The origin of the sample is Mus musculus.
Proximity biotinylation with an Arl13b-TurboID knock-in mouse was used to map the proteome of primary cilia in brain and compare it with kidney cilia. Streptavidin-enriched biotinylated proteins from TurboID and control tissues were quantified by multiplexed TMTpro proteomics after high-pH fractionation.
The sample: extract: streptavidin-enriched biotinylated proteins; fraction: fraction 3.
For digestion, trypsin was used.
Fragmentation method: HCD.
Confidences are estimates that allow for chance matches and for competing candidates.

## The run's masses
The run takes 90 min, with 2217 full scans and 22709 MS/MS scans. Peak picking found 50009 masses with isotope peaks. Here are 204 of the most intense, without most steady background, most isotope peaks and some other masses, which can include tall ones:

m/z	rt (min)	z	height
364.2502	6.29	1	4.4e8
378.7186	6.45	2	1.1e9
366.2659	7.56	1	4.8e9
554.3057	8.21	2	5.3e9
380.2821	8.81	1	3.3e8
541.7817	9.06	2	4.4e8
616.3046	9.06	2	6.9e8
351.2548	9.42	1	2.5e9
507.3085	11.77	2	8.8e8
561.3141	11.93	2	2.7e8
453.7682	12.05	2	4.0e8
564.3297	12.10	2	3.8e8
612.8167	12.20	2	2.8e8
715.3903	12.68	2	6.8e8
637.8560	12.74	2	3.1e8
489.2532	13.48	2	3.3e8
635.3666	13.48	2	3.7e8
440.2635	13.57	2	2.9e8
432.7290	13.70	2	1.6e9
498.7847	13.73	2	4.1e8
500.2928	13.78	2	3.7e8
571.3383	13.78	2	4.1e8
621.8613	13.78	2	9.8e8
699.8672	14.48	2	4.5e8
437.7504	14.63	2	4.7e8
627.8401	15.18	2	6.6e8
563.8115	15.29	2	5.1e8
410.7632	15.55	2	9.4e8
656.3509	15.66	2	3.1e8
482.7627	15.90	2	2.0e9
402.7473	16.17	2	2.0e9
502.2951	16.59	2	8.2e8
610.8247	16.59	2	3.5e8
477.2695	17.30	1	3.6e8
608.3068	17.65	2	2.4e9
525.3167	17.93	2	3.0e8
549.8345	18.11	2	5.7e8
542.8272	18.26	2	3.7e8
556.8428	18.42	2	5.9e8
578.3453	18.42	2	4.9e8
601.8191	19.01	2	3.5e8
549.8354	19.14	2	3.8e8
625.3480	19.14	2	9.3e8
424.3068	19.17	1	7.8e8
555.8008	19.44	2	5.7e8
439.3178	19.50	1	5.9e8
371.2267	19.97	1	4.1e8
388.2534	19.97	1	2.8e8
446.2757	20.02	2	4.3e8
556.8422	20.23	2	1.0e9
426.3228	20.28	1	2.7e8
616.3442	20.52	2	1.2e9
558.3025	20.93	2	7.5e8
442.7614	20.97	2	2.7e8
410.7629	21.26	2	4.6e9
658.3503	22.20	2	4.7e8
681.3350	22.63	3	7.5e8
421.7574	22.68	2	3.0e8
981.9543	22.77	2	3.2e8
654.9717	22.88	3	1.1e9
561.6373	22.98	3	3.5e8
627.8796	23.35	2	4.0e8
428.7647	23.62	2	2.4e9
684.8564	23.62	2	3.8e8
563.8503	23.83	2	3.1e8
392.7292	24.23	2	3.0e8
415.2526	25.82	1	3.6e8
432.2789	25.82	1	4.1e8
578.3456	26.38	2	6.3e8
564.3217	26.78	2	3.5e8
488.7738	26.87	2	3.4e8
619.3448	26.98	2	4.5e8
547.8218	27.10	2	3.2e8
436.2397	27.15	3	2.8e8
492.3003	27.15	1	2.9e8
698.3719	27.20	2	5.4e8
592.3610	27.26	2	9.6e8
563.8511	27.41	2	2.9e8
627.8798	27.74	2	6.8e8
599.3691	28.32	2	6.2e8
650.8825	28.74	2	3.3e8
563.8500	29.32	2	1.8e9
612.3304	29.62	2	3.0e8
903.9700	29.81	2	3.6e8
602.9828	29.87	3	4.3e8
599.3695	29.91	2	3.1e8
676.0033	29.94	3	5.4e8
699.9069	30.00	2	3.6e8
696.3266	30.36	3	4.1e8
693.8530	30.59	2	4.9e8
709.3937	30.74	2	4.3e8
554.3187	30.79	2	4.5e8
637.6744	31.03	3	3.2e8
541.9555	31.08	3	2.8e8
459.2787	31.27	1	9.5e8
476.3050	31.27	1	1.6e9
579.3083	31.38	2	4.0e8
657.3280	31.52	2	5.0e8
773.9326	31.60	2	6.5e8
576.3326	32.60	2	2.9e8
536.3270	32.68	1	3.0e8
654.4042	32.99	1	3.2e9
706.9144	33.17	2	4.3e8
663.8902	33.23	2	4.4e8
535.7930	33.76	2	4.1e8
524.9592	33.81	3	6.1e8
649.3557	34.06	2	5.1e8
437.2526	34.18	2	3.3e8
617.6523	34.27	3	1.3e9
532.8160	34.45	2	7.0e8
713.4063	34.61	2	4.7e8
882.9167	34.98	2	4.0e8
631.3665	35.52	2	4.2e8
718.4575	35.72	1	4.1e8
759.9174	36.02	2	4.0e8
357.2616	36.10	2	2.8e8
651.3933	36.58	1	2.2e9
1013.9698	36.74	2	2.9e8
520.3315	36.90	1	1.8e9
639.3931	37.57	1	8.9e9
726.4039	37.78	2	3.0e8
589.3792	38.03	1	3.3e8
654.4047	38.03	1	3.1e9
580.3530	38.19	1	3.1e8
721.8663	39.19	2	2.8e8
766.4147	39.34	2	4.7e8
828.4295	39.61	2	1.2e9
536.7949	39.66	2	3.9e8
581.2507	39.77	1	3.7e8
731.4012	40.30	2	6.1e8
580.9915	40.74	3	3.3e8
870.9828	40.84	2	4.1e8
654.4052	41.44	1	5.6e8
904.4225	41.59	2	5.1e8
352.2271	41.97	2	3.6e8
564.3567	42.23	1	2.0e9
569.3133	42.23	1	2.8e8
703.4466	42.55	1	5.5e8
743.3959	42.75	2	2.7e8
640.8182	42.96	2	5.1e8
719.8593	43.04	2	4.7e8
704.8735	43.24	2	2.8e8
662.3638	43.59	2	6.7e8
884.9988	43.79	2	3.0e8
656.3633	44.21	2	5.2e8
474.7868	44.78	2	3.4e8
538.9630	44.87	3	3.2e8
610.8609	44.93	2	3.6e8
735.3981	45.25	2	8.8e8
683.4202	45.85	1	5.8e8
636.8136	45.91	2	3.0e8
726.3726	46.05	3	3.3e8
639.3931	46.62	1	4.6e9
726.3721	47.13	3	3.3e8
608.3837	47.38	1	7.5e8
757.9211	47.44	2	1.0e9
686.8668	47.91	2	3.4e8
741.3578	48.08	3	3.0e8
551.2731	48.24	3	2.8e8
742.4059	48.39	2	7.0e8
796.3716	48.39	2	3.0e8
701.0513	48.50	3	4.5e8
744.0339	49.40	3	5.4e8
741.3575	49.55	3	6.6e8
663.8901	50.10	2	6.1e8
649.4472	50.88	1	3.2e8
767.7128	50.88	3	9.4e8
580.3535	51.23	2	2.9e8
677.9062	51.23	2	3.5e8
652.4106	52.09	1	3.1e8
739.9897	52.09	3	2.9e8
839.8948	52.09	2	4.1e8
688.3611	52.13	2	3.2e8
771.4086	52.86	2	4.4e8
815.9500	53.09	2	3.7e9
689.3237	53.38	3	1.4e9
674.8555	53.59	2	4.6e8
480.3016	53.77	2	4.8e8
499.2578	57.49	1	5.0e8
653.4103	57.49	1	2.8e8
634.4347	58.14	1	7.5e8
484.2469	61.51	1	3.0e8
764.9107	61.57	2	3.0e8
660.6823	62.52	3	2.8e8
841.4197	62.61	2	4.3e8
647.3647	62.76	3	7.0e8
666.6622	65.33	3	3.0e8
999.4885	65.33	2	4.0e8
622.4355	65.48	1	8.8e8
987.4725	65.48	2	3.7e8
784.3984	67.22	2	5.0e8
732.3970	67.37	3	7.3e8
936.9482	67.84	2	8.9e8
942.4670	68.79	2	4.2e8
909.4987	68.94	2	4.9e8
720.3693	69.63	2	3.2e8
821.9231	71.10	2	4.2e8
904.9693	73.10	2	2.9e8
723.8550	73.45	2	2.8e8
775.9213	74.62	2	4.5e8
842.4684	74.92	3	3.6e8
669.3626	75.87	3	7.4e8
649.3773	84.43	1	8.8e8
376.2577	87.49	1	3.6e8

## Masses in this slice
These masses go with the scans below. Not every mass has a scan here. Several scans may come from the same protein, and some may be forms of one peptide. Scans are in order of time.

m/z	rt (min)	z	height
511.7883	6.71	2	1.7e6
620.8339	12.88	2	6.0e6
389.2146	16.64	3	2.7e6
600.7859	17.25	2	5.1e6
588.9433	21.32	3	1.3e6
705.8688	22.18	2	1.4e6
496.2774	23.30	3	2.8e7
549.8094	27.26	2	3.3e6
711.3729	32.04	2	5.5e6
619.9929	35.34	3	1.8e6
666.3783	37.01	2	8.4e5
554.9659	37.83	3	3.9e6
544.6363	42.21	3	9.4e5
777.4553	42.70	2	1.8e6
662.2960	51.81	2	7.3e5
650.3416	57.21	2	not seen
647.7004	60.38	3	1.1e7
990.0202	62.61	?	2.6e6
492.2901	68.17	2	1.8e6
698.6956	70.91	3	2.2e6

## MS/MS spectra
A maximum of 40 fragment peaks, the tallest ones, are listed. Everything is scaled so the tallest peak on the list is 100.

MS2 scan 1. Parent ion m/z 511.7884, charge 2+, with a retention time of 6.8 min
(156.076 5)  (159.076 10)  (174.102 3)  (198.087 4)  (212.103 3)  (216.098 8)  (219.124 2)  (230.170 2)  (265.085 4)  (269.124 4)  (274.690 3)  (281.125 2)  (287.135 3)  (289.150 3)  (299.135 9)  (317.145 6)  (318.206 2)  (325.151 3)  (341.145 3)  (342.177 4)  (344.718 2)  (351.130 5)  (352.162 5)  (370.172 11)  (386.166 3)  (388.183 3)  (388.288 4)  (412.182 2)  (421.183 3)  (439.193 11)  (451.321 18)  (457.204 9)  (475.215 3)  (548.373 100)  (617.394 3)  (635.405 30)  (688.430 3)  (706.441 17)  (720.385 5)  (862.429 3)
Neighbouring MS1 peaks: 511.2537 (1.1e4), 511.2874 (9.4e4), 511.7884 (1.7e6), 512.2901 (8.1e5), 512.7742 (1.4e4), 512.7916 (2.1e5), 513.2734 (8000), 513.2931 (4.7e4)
First choice: TGGTASPK[TMTpro] [good, 90%]
Protein: Protein bassoon (Bsn, O88737)
Interpreted peaks:
ion	m/z
y2	548.373
y3	635.405
y1	451.321
y4	706.441
b5-H2O	370.172
b2	159.076
b4-H2O	299.135
b6-H2O	457.204
b3	216.098
b4	317.145
b3-H2O	198.087
b6	475.215
b5	388.183
y4-H2O	688.430
a4	289.150
internal-GGTA	287.135
y3-H2O	617.394
y4-H2O^2	344.718

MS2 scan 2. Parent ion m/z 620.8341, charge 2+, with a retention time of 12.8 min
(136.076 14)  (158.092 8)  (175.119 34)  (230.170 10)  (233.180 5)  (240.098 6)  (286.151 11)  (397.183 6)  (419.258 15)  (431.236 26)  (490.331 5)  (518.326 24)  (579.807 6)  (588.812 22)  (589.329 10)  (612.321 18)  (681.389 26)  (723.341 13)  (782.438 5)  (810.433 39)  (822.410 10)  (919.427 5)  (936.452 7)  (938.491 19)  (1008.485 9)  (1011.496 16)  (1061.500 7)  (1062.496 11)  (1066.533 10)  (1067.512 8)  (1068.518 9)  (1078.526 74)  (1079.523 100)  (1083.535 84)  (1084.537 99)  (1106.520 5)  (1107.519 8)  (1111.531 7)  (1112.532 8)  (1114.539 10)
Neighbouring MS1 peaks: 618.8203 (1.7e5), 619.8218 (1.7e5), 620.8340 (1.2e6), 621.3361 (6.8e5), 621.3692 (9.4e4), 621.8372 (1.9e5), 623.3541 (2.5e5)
First choice: [TMTpro]-NVYEQQR [firm, 99%]
Protein: Protein bassoon (Bsn, O88737)
Interpreted peaks:
ion	m/z
b4	810.433
y1	175.119
y3	431.236
b3	681.389
b2	518.326
b5	938.491
parent-NH3^2	612.321
b1	419.258
immonium Y	136.076
y5	723.341
y2-NH3	286.151
y6	822.410
y1-NH3	158.092
a4	782.438
a2	490.331

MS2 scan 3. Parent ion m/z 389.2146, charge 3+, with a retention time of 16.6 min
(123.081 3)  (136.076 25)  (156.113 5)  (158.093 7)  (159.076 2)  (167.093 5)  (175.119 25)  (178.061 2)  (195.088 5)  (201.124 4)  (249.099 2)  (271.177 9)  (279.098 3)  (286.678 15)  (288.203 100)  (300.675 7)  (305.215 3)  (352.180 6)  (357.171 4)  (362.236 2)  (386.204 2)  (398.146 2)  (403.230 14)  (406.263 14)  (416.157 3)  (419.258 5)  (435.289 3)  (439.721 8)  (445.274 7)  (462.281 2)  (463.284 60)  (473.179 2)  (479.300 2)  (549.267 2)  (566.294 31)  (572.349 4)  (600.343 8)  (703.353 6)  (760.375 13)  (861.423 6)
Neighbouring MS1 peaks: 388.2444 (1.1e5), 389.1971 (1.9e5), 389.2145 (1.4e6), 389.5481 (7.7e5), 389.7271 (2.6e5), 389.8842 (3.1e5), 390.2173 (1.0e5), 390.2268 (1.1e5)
First choice: [TMTpro]-TGHYDLR [firm, 99%]
Protein: Threonine synthase-like 1 (Thnsl1, Q8BH55)
Interpreted peaks:
ion	m/z
y2	288.203
b2	463.284
y4	566.294
y1	175.119
immonium Y	136.076
y3	403.230
b1	406.263
y6	760.375
y2-NH3	271.177
b5^2	439.721
b3	600.343
y1-NH3	158.093
b3^2	300.675
b2-H2O	445.274
y5^2	352.180
y5	703.353
internal-GH	195.088
internal-GH-CO	167.093
a3	572.349
cleaved tag	305.215
a2	435.289
internal-HYD	416.157
internal-YD	279.098
internal-GHYD	473.179
y4-NH3	549.267
y3-NH3	386.204

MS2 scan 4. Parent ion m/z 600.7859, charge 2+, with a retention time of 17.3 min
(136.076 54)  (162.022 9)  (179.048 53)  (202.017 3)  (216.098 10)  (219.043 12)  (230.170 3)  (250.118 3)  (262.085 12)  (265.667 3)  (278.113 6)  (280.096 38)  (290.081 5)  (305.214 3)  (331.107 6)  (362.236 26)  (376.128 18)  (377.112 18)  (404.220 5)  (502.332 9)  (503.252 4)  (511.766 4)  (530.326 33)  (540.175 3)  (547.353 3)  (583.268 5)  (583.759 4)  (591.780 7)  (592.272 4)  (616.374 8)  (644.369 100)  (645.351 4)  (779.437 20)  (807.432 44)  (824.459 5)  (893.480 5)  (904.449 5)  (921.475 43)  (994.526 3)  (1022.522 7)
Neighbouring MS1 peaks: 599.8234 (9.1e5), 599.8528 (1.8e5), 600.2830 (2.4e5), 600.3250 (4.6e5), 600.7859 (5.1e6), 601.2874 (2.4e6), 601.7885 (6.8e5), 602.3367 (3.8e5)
First choice: [TMTpro]-GPANYNTC[Carbamidomethyl] [firm, 99%]
Protein: Protein bassoon (Bsn, O88737)
Interpreted peaks:
ion	m/z
b4	644.369
immonium Y	136.076
y1	179.048
b5	807.432
b6	921.475
y2	280.096
b3	530.326
b1	362.236
a5	779.437
y3-H2O	376.128
y3-NH3	377.112
y2-H2O	262.085
internal-NT	216.098
a3	502.332
a4	616.374
b7	1022.522
parent-H2O^2	591.780
internal-NY	278.113
b6-NH3	904.449
a6	893.480
parent-NH3^2	592.272
a7	994.526
y4-NH3	540.175
internal-NY-CO	250.118
cleaved tag	305.214

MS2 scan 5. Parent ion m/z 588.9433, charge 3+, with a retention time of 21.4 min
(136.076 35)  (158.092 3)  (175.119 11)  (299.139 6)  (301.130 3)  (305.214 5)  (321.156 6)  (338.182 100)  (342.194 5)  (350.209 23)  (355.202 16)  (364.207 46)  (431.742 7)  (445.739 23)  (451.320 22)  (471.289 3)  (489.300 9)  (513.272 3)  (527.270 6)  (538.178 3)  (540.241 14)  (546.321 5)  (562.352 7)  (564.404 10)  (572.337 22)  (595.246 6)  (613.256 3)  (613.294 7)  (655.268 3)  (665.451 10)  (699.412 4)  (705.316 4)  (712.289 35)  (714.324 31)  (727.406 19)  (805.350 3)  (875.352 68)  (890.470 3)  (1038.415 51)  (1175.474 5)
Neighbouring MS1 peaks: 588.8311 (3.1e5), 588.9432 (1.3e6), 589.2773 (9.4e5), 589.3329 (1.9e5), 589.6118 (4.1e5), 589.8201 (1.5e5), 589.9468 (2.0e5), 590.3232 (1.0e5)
First choice: [TMTpro]-PSTHYYGDSDYR [firm, 99%]
Protein: Protein bassoon (Bsn, O88737)
Interpreted peaks:
ion	m/z
y2	338.182
y7	875.352
y8	1038.415
b4^2	364.207
immonium Y	136.076
y6	712.289
b10^2	714.324
b5^2	445.739
b3-H2O	572.337
b4	727.406
b4-H2O^2	355.202
y4	540.241
y1	175.119
b2	489.300
b8^2	613.294
a3	562.352
b6^2	527.270
y2-NH3	321.156
y9	1175.474
cleaved tag	305.214
b10-H2O^2	705.316
a4	699.412
b2-H2O	471.289
b5	890.470
y5	655.268
internal-HY	301.130
y1-NH3	158.092

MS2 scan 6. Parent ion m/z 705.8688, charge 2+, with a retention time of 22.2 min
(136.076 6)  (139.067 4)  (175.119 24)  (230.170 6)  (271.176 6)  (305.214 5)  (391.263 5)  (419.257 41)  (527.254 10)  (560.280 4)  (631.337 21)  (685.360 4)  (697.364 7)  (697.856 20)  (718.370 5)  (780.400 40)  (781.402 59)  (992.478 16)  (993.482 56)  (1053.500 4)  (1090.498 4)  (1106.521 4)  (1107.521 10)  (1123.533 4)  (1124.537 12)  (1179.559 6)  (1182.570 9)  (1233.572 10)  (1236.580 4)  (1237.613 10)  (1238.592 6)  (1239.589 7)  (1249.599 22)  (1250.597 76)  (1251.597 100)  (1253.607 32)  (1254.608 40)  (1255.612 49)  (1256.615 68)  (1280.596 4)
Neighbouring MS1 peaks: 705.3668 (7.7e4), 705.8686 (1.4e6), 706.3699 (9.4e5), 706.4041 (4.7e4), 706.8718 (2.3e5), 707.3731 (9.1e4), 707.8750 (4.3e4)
First choice: [TMTpro]-NPDSYNGAIR [firm, 99%]
Protein: NudC domain-containing protein 3 (Nudcd3, Q8R1N4)
Interpreted peaks:
ion	m/z
b1	419.257
y7	780.400
y1	175.119
b3	631.337
y9	992.478
immonium Y	136.076
y2-NH3	271.176
b4	718.370
a1	391.263
cleaved tag	305.214
b8	1123.533

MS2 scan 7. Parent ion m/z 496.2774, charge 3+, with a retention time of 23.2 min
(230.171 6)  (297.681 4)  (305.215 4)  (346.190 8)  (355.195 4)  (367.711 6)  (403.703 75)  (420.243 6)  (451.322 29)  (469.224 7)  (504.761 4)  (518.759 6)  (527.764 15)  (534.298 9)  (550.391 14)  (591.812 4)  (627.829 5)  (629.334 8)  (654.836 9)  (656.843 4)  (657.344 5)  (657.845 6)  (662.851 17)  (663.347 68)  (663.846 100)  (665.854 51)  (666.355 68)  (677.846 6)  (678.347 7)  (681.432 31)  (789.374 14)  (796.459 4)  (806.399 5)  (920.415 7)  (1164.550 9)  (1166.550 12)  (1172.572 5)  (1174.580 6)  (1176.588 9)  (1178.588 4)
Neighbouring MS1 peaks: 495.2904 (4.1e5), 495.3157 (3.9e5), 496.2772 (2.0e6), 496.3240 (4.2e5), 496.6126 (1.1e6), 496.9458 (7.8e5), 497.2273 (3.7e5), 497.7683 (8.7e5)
First choice: [TMTpro]-DRDDMVK[TMTpro] [firm, 99%]
Protein: Calcium-transporting ATPase (Atp2b3, Q0VF55)
Interpreted peaks:
ion	m/z
b4^2	403.703
y3	681.432
y1	451.322
b4-NH3	789.374
y2	550.391
y6^2	534.298
b3^2	346.190
b5^2	469.224
b5-NH3	920.415
b6^2	518.759
b1	420.243
b4	806.399
cleaved tag	305.215
y4	796.459

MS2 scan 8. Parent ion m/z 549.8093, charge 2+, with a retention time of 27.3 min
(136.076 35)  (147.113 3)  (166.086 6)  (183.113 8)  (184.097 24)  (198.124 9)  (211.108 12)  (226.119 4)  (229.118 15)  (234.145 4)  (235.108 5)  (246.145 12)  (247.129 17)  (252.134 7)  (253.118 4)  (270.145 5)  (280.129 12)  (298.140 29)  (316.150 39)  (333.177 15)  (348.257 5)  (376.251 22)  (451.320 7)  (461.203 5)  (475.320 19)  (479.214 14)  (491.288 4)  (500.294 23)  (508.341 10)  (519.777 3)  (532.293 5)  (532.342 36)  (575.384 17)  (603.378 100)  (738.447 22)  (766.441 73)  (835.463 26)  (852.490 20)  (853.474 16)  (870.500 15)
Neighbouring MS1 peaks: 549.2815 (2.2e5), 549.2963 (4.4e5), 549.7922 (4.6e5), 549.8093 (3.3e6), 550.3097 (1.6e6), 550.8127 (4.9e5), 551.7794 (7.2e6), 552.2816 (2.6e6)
First choice: [TMTpro]-GIQYSLN [good, 85%]
Protein: Dystrobrevin alpha (Dtna, Q9D2N4)
Interpreted peaks:
ion	m/z
b3	603.378
b4	766.441
y3-NH3	316.150
immonium Y	136.076
b5-H2O	835.463
a4	738.447
b2	475.320
a3	575.384
b5	853.474
y2-NH3	229.118
y3	333.177
y4-NH3	479.214
y2	246.145

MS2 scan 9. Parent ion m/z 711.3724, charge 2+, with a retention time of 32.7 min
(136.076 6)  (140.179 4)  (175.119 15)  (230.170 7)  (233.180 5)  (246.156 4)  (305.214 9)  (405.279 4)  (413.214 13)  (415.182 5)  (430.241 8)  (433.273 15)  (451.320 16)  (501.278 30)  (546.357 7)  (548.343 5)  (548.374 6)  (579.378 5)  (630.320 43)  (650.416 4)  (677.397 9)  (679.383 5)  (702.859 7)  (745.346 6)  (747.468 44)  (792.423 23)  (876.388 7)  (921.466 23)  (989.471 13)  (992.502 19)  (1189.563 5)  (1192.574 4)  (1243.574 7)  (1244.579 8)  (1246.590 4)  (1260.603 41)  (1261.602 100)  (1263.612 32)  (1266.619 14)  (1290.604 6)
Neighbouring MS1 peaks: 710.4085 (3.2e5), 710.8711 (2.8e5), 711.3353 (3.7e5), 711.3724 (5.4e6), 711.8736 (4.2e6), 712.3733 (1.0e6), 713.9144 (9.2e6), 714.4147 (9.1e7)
First choice: [TMTpro]-QLMDEAPSAR [firm, 99%]
Protein: Valine--tRNA ligase, mitochondrial (Vars2, Q3U2A8)
Interpreted peaks:
ion	m/z
y6	630.320
y5	501.278
b4	792.423
b5	921.466
b6	992.502
b1	433.273
y1	175.119
y9	989.471
y4-NH3	413.214
cleaved tag	305.214
b3	677.397
y4	430.241
b2	546.357
y8	876.388
parent-NH3^2	702.859
y7	745.346
a1	405.279
y2	246.156

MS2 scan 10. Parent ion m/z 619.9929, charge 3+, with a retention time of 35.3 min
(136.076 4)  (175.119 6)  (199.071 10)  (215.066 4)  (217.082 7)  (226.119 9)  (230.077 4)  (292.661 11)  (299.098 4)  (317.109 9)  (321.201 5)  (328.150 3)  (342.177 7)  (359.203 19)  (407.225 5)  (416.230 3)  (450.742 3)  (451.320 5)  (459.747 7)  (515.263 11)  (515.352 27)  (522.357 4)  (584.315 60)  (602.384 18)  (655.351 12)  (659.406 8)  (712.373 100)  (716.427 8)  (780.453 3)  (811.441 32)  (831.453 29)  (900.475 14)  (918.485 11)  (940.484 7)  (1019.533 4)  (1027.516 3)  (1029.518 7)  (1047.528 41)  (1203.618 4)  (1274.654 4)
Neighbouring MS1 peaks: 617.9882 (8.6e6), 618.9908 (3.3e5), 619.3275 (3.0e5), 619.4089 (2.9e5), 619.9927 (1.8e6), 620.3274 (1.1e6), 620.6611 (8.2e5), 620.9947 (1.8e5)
First choice: [TMTpro]-PLSGGDSEVGAPQPSR [firm, 99%]
Protein: Protein bassoon (Bsn, O88737)
Interpreted peaks:
ion	m/z
y7	712.373
y5	584.315
b8	1047.528
y8	811.441
b6	831.453
b2	515.352
y3	359.203
b3	602.384
b7-H2O	900.475
y6	655.351
y5^2	292.661
b7	918.485
internal-SE-H2O	199.071
internal-SGGD	317.109
internal-PQ	226.119
b4	659.406
b5	716.427
b8-H2O	1029.518
y3-NH3	342.177
internal-SE	217.082
y9	940.484
y1	175.119
b10	1203.618
b11	1274.654
internal-GGD	230.077
a8	1019.533
y10	1027.516

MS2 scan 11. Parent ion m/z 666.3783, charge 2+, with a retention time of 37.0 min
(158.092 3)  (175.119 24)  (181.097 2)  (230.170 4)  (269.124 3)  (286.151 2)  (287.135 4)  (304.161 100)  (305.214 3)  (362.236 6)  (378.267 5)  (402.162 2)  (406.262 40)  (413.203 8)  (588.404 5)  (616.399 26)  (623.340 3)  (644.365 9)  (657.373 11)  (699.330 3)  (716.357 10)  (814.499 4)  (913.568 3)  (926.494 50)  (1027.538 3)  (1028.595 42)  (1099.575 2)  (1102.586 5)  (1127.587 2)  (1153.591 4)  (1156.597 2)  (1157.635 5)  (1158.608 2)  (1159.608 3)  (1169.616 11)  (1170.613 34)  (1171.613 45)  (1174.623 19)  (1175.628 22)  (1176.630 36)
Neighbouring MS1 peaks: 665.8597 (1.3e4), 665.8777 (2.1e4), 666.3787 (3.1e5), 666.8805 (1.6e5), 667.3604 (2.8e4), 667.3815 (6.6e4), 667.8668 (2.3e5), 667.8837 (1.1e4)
First choice: [TMTpro]-TPLPTVN[Deamidated]ER [firm, 99%]
Protein: Serine/threonine-protein kinase MARK1 (Mark1, Q8VHJ5) (or a close relative)
Interpreted peaks:
ion	m/z
y2	304.161
y8	926.494
b7	1028.595
b1	406.262
b3	616.399
y1	175.119
parent-H2O^2	657.373
y6	716.357
internal-PTVN[Deamidated]	413.203
b8	1157.635
a1	378.267
a3	588.404
b5	814.499
y2-NH3	287.135
b6	913.568
cleaved tag	305.214
internal-PLPTVN[Deamidated]	623.340
y6-NH3	699.330
y1-NH3	158.092
y2-H2O	286.151
y3-NH3	402.162

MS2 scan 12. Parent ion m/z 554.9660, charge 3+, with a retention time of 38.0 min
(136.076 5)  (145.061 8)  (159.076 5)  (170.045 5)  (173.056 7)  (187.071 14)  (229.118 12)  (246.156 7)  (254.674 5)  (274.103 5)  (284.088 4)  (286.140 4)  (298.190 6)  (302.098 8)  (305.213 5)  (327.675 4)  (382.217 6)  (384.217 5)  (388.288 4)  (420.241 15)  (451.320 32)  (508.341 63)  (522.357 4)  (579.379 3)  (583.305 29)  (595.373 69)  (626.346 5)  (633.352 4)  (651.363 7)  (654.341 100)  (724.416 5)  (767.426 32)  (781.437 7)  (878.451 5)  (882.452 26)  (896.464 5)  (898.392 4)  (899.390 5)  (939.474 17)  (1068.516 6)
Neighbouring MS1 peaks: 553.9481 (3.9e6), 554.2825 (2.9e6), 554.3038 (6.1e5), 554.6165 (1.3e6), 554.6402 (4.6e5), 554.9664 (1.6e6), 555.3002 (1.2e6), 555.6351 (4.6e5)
First choice: [TMTpro]-DYALDGESGK[TMTpro] [firm, 99%]
Protein: Signal recognition particle subunit SRP68 (Srp68, Q8BMA6)
Interpreted peaks:
ion	m/z
b3	654.341
y3	595.373
y2	508.341
b4	767.426
y1	451.320
b2	583.305
b5	882.452
b6	939.474
b1	420.241
internal-GE	187.071
internal-LD	229.118
internal-DGE	302.098
internal-SG	145.061
y5	781.437
internal-DG	173.056
y3^2	298.190
b7	1068.516
y5-H2O^2	382.217
y6	896.464
a3	626.346
internal-GE-CO	159.076
y2^2	254.674
y4	724.416
cleaved tag	305.213
internal-GES	274.103
y6-H2O	878.451
immonium Y	136.076
internal-DGE-H2O	284.088
internal-LDG	286.140

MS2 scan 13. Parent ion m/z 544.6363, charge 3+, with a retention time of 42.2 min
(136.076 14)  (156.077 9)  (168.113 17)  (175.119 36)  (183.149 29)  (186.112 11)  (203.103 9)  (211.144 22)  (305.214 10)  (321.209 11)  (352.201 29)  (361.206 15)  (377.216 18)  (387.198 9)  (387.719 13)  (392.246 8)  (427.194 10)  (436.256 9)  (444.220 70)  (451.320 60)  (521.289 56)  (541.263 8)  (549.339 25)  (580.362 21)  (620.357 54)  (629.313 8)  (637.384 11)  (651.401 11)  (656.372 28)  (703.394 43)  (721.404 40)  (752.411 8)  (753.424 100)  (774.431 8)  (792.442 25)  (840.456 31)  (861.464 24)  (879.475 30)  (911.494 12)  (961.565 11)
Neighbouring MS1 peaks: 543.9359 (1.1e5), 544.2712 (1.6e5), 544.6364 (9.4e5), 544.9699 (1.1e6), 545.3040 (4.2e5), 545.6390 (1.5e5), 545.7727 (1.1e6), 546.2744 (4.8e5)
First choice: [TMTpro]-SEVTASPLVGPDR [firm, 99%]
Protein: Serine/threonine-protein kinase MARK1 (Mark1, Q8VHJ5)
Interpreted peaks:
ion	m/z
y7	753.424
y4	444.220
b2	521.289
b3	620.357
b4-H2O	703.394
b4	721.404
y1	175.119
y8	840.456
b6	879.475
internal-PL-CO	183.149
y6	656.372
b5	792.442
b6-H2O	861.464
internal-PL	211.144
y7^2	377.216
y9	911.494
cleaved tag	305.214
y4-NH3	427.194
y3	387.198
b1	392.246
b5-H2O	774.431

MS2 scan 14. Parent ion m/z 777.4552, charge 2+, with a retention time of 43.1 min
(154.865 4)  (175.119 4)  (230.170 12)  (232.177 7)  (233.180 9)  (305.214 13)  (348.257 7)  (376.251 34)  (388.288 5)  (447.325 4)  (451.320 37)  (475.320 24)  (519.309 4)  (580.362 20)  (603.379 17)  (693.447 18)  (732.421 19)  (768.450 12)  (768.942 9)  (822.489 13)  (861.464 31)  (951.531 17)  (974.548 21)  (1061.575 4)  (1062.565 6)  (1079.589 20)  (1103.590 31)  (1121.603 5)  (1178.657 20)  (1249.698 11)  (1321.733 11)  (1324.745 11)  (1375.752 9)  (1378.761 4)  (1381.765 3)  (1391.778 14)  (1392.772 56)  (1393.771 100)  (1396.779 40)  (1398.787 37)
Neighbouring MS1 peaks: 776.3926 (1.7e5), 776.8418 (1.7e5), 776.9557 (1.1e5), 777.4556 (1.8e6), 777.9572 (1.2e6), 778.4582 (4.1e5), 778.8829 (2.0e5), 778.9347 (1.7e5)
First choice: [TMTpro]-AVQEELEK[TMTpro] [firm, 99%]
Protein: Aspartyl aminopeptidase (Dnpep, Q9Z2W0)
Interpreted peaks:
ion	m/z
y1	451.320
b1	376.251
b5	861.464
b7	1103.590
b2	475.320
b6	974.548
y7	1178.657
y6	1079.589
y2	580.362
b4	732.421
y3	693.447
y5	951.531
b3	603.379
cleaved tag	305.214
y4	822.489
parent-H2O^2	768.450
parent-NH3^2	768.942
a1	348.257
y6-NH3	1062.565
a2	447.325
y6-H2O	1061.575

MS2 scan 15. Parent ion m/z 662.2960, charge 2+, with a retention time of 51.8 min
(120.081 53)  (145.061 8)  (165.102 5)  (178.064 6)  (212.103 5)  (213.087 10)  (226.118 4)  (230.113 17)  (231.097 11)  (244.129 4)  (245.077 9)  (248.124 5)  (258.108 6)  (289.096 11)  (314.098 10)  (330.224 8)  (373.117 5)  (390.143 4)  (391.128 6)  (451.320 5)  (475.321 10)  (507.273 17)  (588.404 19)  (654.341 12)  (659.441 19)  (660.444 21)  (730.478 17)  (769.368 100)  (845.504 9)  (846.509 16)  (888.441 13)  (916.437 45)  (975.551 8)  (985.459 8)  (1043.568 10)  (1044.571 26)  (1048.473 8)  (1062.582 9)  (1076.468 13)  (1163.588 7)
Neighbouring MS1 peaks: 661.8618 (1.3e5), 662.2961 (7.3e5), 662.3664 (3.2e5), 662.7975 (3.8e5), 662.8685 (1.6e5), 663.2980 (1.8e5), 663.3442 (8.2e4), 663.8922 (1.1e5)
First choice: [TMTpro]-SDFDFC[Carbamidomethyl]QT [firm, 98%]
Protein: Threonine synthase-like 1 (Thnsl1, Q8BH55)
Interpreted peaks:
ion	m/z
b4	769.368
immonium F	120.081
b5	916.437
y2-H2O	230.113
b2	507.273
b6	1076.468
a5	888.441
b3	654.341
internal-C[Carbamidomethyl]Q	289.096
y2-NH3	231.097
a6	1048.473
y3-NH3	391.128
y2	248.124
y3-H2O	390.143

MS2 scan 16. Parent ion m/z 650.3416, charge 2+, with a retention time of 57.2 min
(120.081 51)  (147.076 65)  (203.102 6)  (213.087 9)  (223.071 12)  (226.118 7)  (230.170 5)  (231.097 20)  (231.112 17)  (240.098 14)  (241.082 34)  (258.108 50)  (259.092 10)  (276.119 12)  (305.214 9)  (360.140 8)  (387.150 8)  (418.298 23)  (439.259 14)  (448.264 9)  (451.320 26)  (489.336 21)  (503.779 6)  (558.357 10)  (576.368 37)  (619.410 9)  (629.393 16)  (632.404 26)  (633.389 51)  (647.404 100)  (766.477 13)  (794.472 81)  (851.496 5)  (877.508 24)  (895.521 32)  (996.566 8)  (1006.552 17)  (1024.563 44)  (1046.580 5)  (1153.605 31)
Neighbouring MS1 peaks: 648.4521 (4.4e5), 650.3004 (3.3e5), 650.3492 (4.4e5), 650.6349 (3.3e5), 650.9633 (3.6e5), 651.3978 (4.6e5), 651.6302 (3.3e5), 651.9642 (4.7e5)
First choice: [TMTpro]-LASAFTEEQ [firm, 99%]
Protein: Signal recognition particle subunit SRP68 (Srp68, Q8BMA6)
Interpreted peaks:
ion	m/z
b4	647.404
b5	794.472
y1	147.076
immonium F	120.081
y2-H2O	258.108
b7	1024.563
b3	576.368
b6	895.521
b8	1153.605
b6-H2O	877.508
b1	418.298
b2	489.336
internal-TE	231.097
b7-H2O	1006.552
b4-H2O	629.393
a5	766.477
y2	276.119
y2-NH3	259.092
b3-H2O	558.357
internal-TE-H2O	213.087
a4	619.410
cleaved tag	305.214
internal-TEE	360.140
a7	996.566
y3-H2O	387.150
internal-TE-CO	203.102

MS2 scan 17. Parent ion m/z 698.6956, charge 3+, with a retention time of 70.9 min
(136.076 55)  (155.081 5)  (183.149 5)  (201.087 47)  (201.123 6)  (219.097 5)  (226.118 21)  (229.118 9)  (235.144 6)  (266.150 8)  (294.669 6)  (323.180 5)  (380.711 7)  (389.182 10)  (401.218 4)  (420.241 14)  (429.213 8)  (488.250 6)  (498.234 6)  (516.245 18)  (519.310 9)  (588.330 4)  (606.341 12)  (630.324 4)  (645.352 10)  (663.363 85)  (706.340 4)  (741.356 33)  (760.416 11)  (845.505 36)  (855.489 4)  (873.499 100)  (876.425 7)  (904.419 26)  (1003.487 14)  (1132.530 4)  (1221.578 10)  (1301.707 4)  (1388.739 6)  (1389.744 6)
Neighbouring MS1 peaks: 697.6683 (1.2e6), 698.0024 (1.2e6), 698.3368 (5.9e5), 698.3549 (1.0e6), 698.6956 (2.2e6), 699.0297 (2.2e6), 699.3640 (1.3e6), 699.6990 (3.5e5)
First choice: [TMTpro]-DVSGPLPPAYSPQYVEA [firm, 99%]
Protein: Valine--tRNA ligase, mitochondrial (Vars2, Q3U2A8)
Interpreted peaks:
ion	m/z
b6	873.499
b4	663.363
immonium Y	136.076
y2-H2O	201.087
a6	845.505
internal-PQ	226.118
internal-PPAYS	516.245
b1	420.241
b3	606.341
b5	760.416
internal-PQY	389.182
b4-H2O	645.352
y11	1221.578
b2	519.310
internal-VE	229.118
internal-PPA	266.150
internal-PPAY	429.213
internal-PQYV	488.250
b11+i	1389.744
b11	1388.739
internal-VE-CO	201.123
y2	219.097
internal-GP	155.081
b6-H2O	855.489
b10	1301.707
y6	706.340
b3-H2O	588.330

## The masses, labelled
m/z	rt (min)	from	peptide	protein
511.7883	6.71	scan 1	TGGTASPK[TMTpro]	Bsn
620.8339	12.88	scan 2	[TMTpro]-NVYEQQR	Bsn
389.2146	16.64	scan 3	[TMTpro]-TGHYDLR	Thnsl1
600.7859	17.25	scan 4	[TMTpro]-GPANYNTC[Carbamidomethyl]	Bsn
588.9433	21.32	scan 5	[TMTpro]-PSTHYYGDSDYR	Bsn
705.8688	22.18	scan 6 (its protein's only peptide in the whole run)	[TMTpro]-NPDSYNGAIR	Nudcd3 (rests on one peptide)
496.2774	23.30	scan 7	[TMTpro]-DRDDMVK[TMTpro]	Atp2b3
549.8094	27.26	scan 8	[TMTpro]-GIQYSLN	Dtna
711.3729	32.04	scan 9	[TMTpro]-QLMDEAPSAR	Vars2
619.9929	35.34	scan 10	[TMTpro]-PLSGGDSEVGAPQPSR	Bsn
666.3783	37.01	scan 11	[TMTpro]-TPLPTVN[Deamidated]ER	Mark1 (or a close relative)
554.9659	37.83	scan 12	[TMTpro]-DYALDGESGK[TMTpro]	Srp68
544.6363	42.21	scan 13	[TMTpro]-SEVTASPLVGPDR	Mark1
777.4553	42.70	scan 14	[TMTpro]-AVQEELEK[TMTpro]	Dnpep
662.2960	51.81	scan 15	[TMTpro]-SDFDFC[Carbamidomethyl]QT	Thnsl1
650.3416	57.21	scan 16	[TMTpro]-LASAFTEEQ	Srp68
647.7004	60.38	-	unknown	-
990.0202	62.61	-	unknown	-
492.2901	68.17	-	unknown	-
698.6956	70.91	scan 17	[TMTpro]-DVSGPLPPAYSPQYVEA	Vars2

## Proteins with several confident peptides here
- Scans 1, 2, 4, 5 and 10: 5 peptides of Protein bassoon (Bsn, O88737). These scans cover residues 430-437, 477-484, 1458-1473, 3324-3335 and 3424-3430 of its 3942 residues.
- Scans 3 and 15: 2 peptides of Threonine synthase-like 1 (Thnsl1, Q8BH55). These scans cover residues 435-442 and 546-552 of its 747 residues.
- Scans 9 and 17: 2 peptides of Valine--tRNA ligase, mitochondrial (Vars2, Q3U2A8). These scans cover residues 95-111 and 1049-1058 of its 1060 residues.
- Scans 11 and 13: 2 peptides of Serine/threonine-protein kinase MARK1 (Mark1, Q8VHJ5). These scans cover residues 5-13 and 470-482 of its 795 residues. 1 of the peptides could also come from a close relative.
- Scans 12 and 16: 2 peptides of Signal recognition particle subunit SRP68 (Srp68, Q8BMA6). These scans cover residues 220-228 and 362-371 of its 625 residues.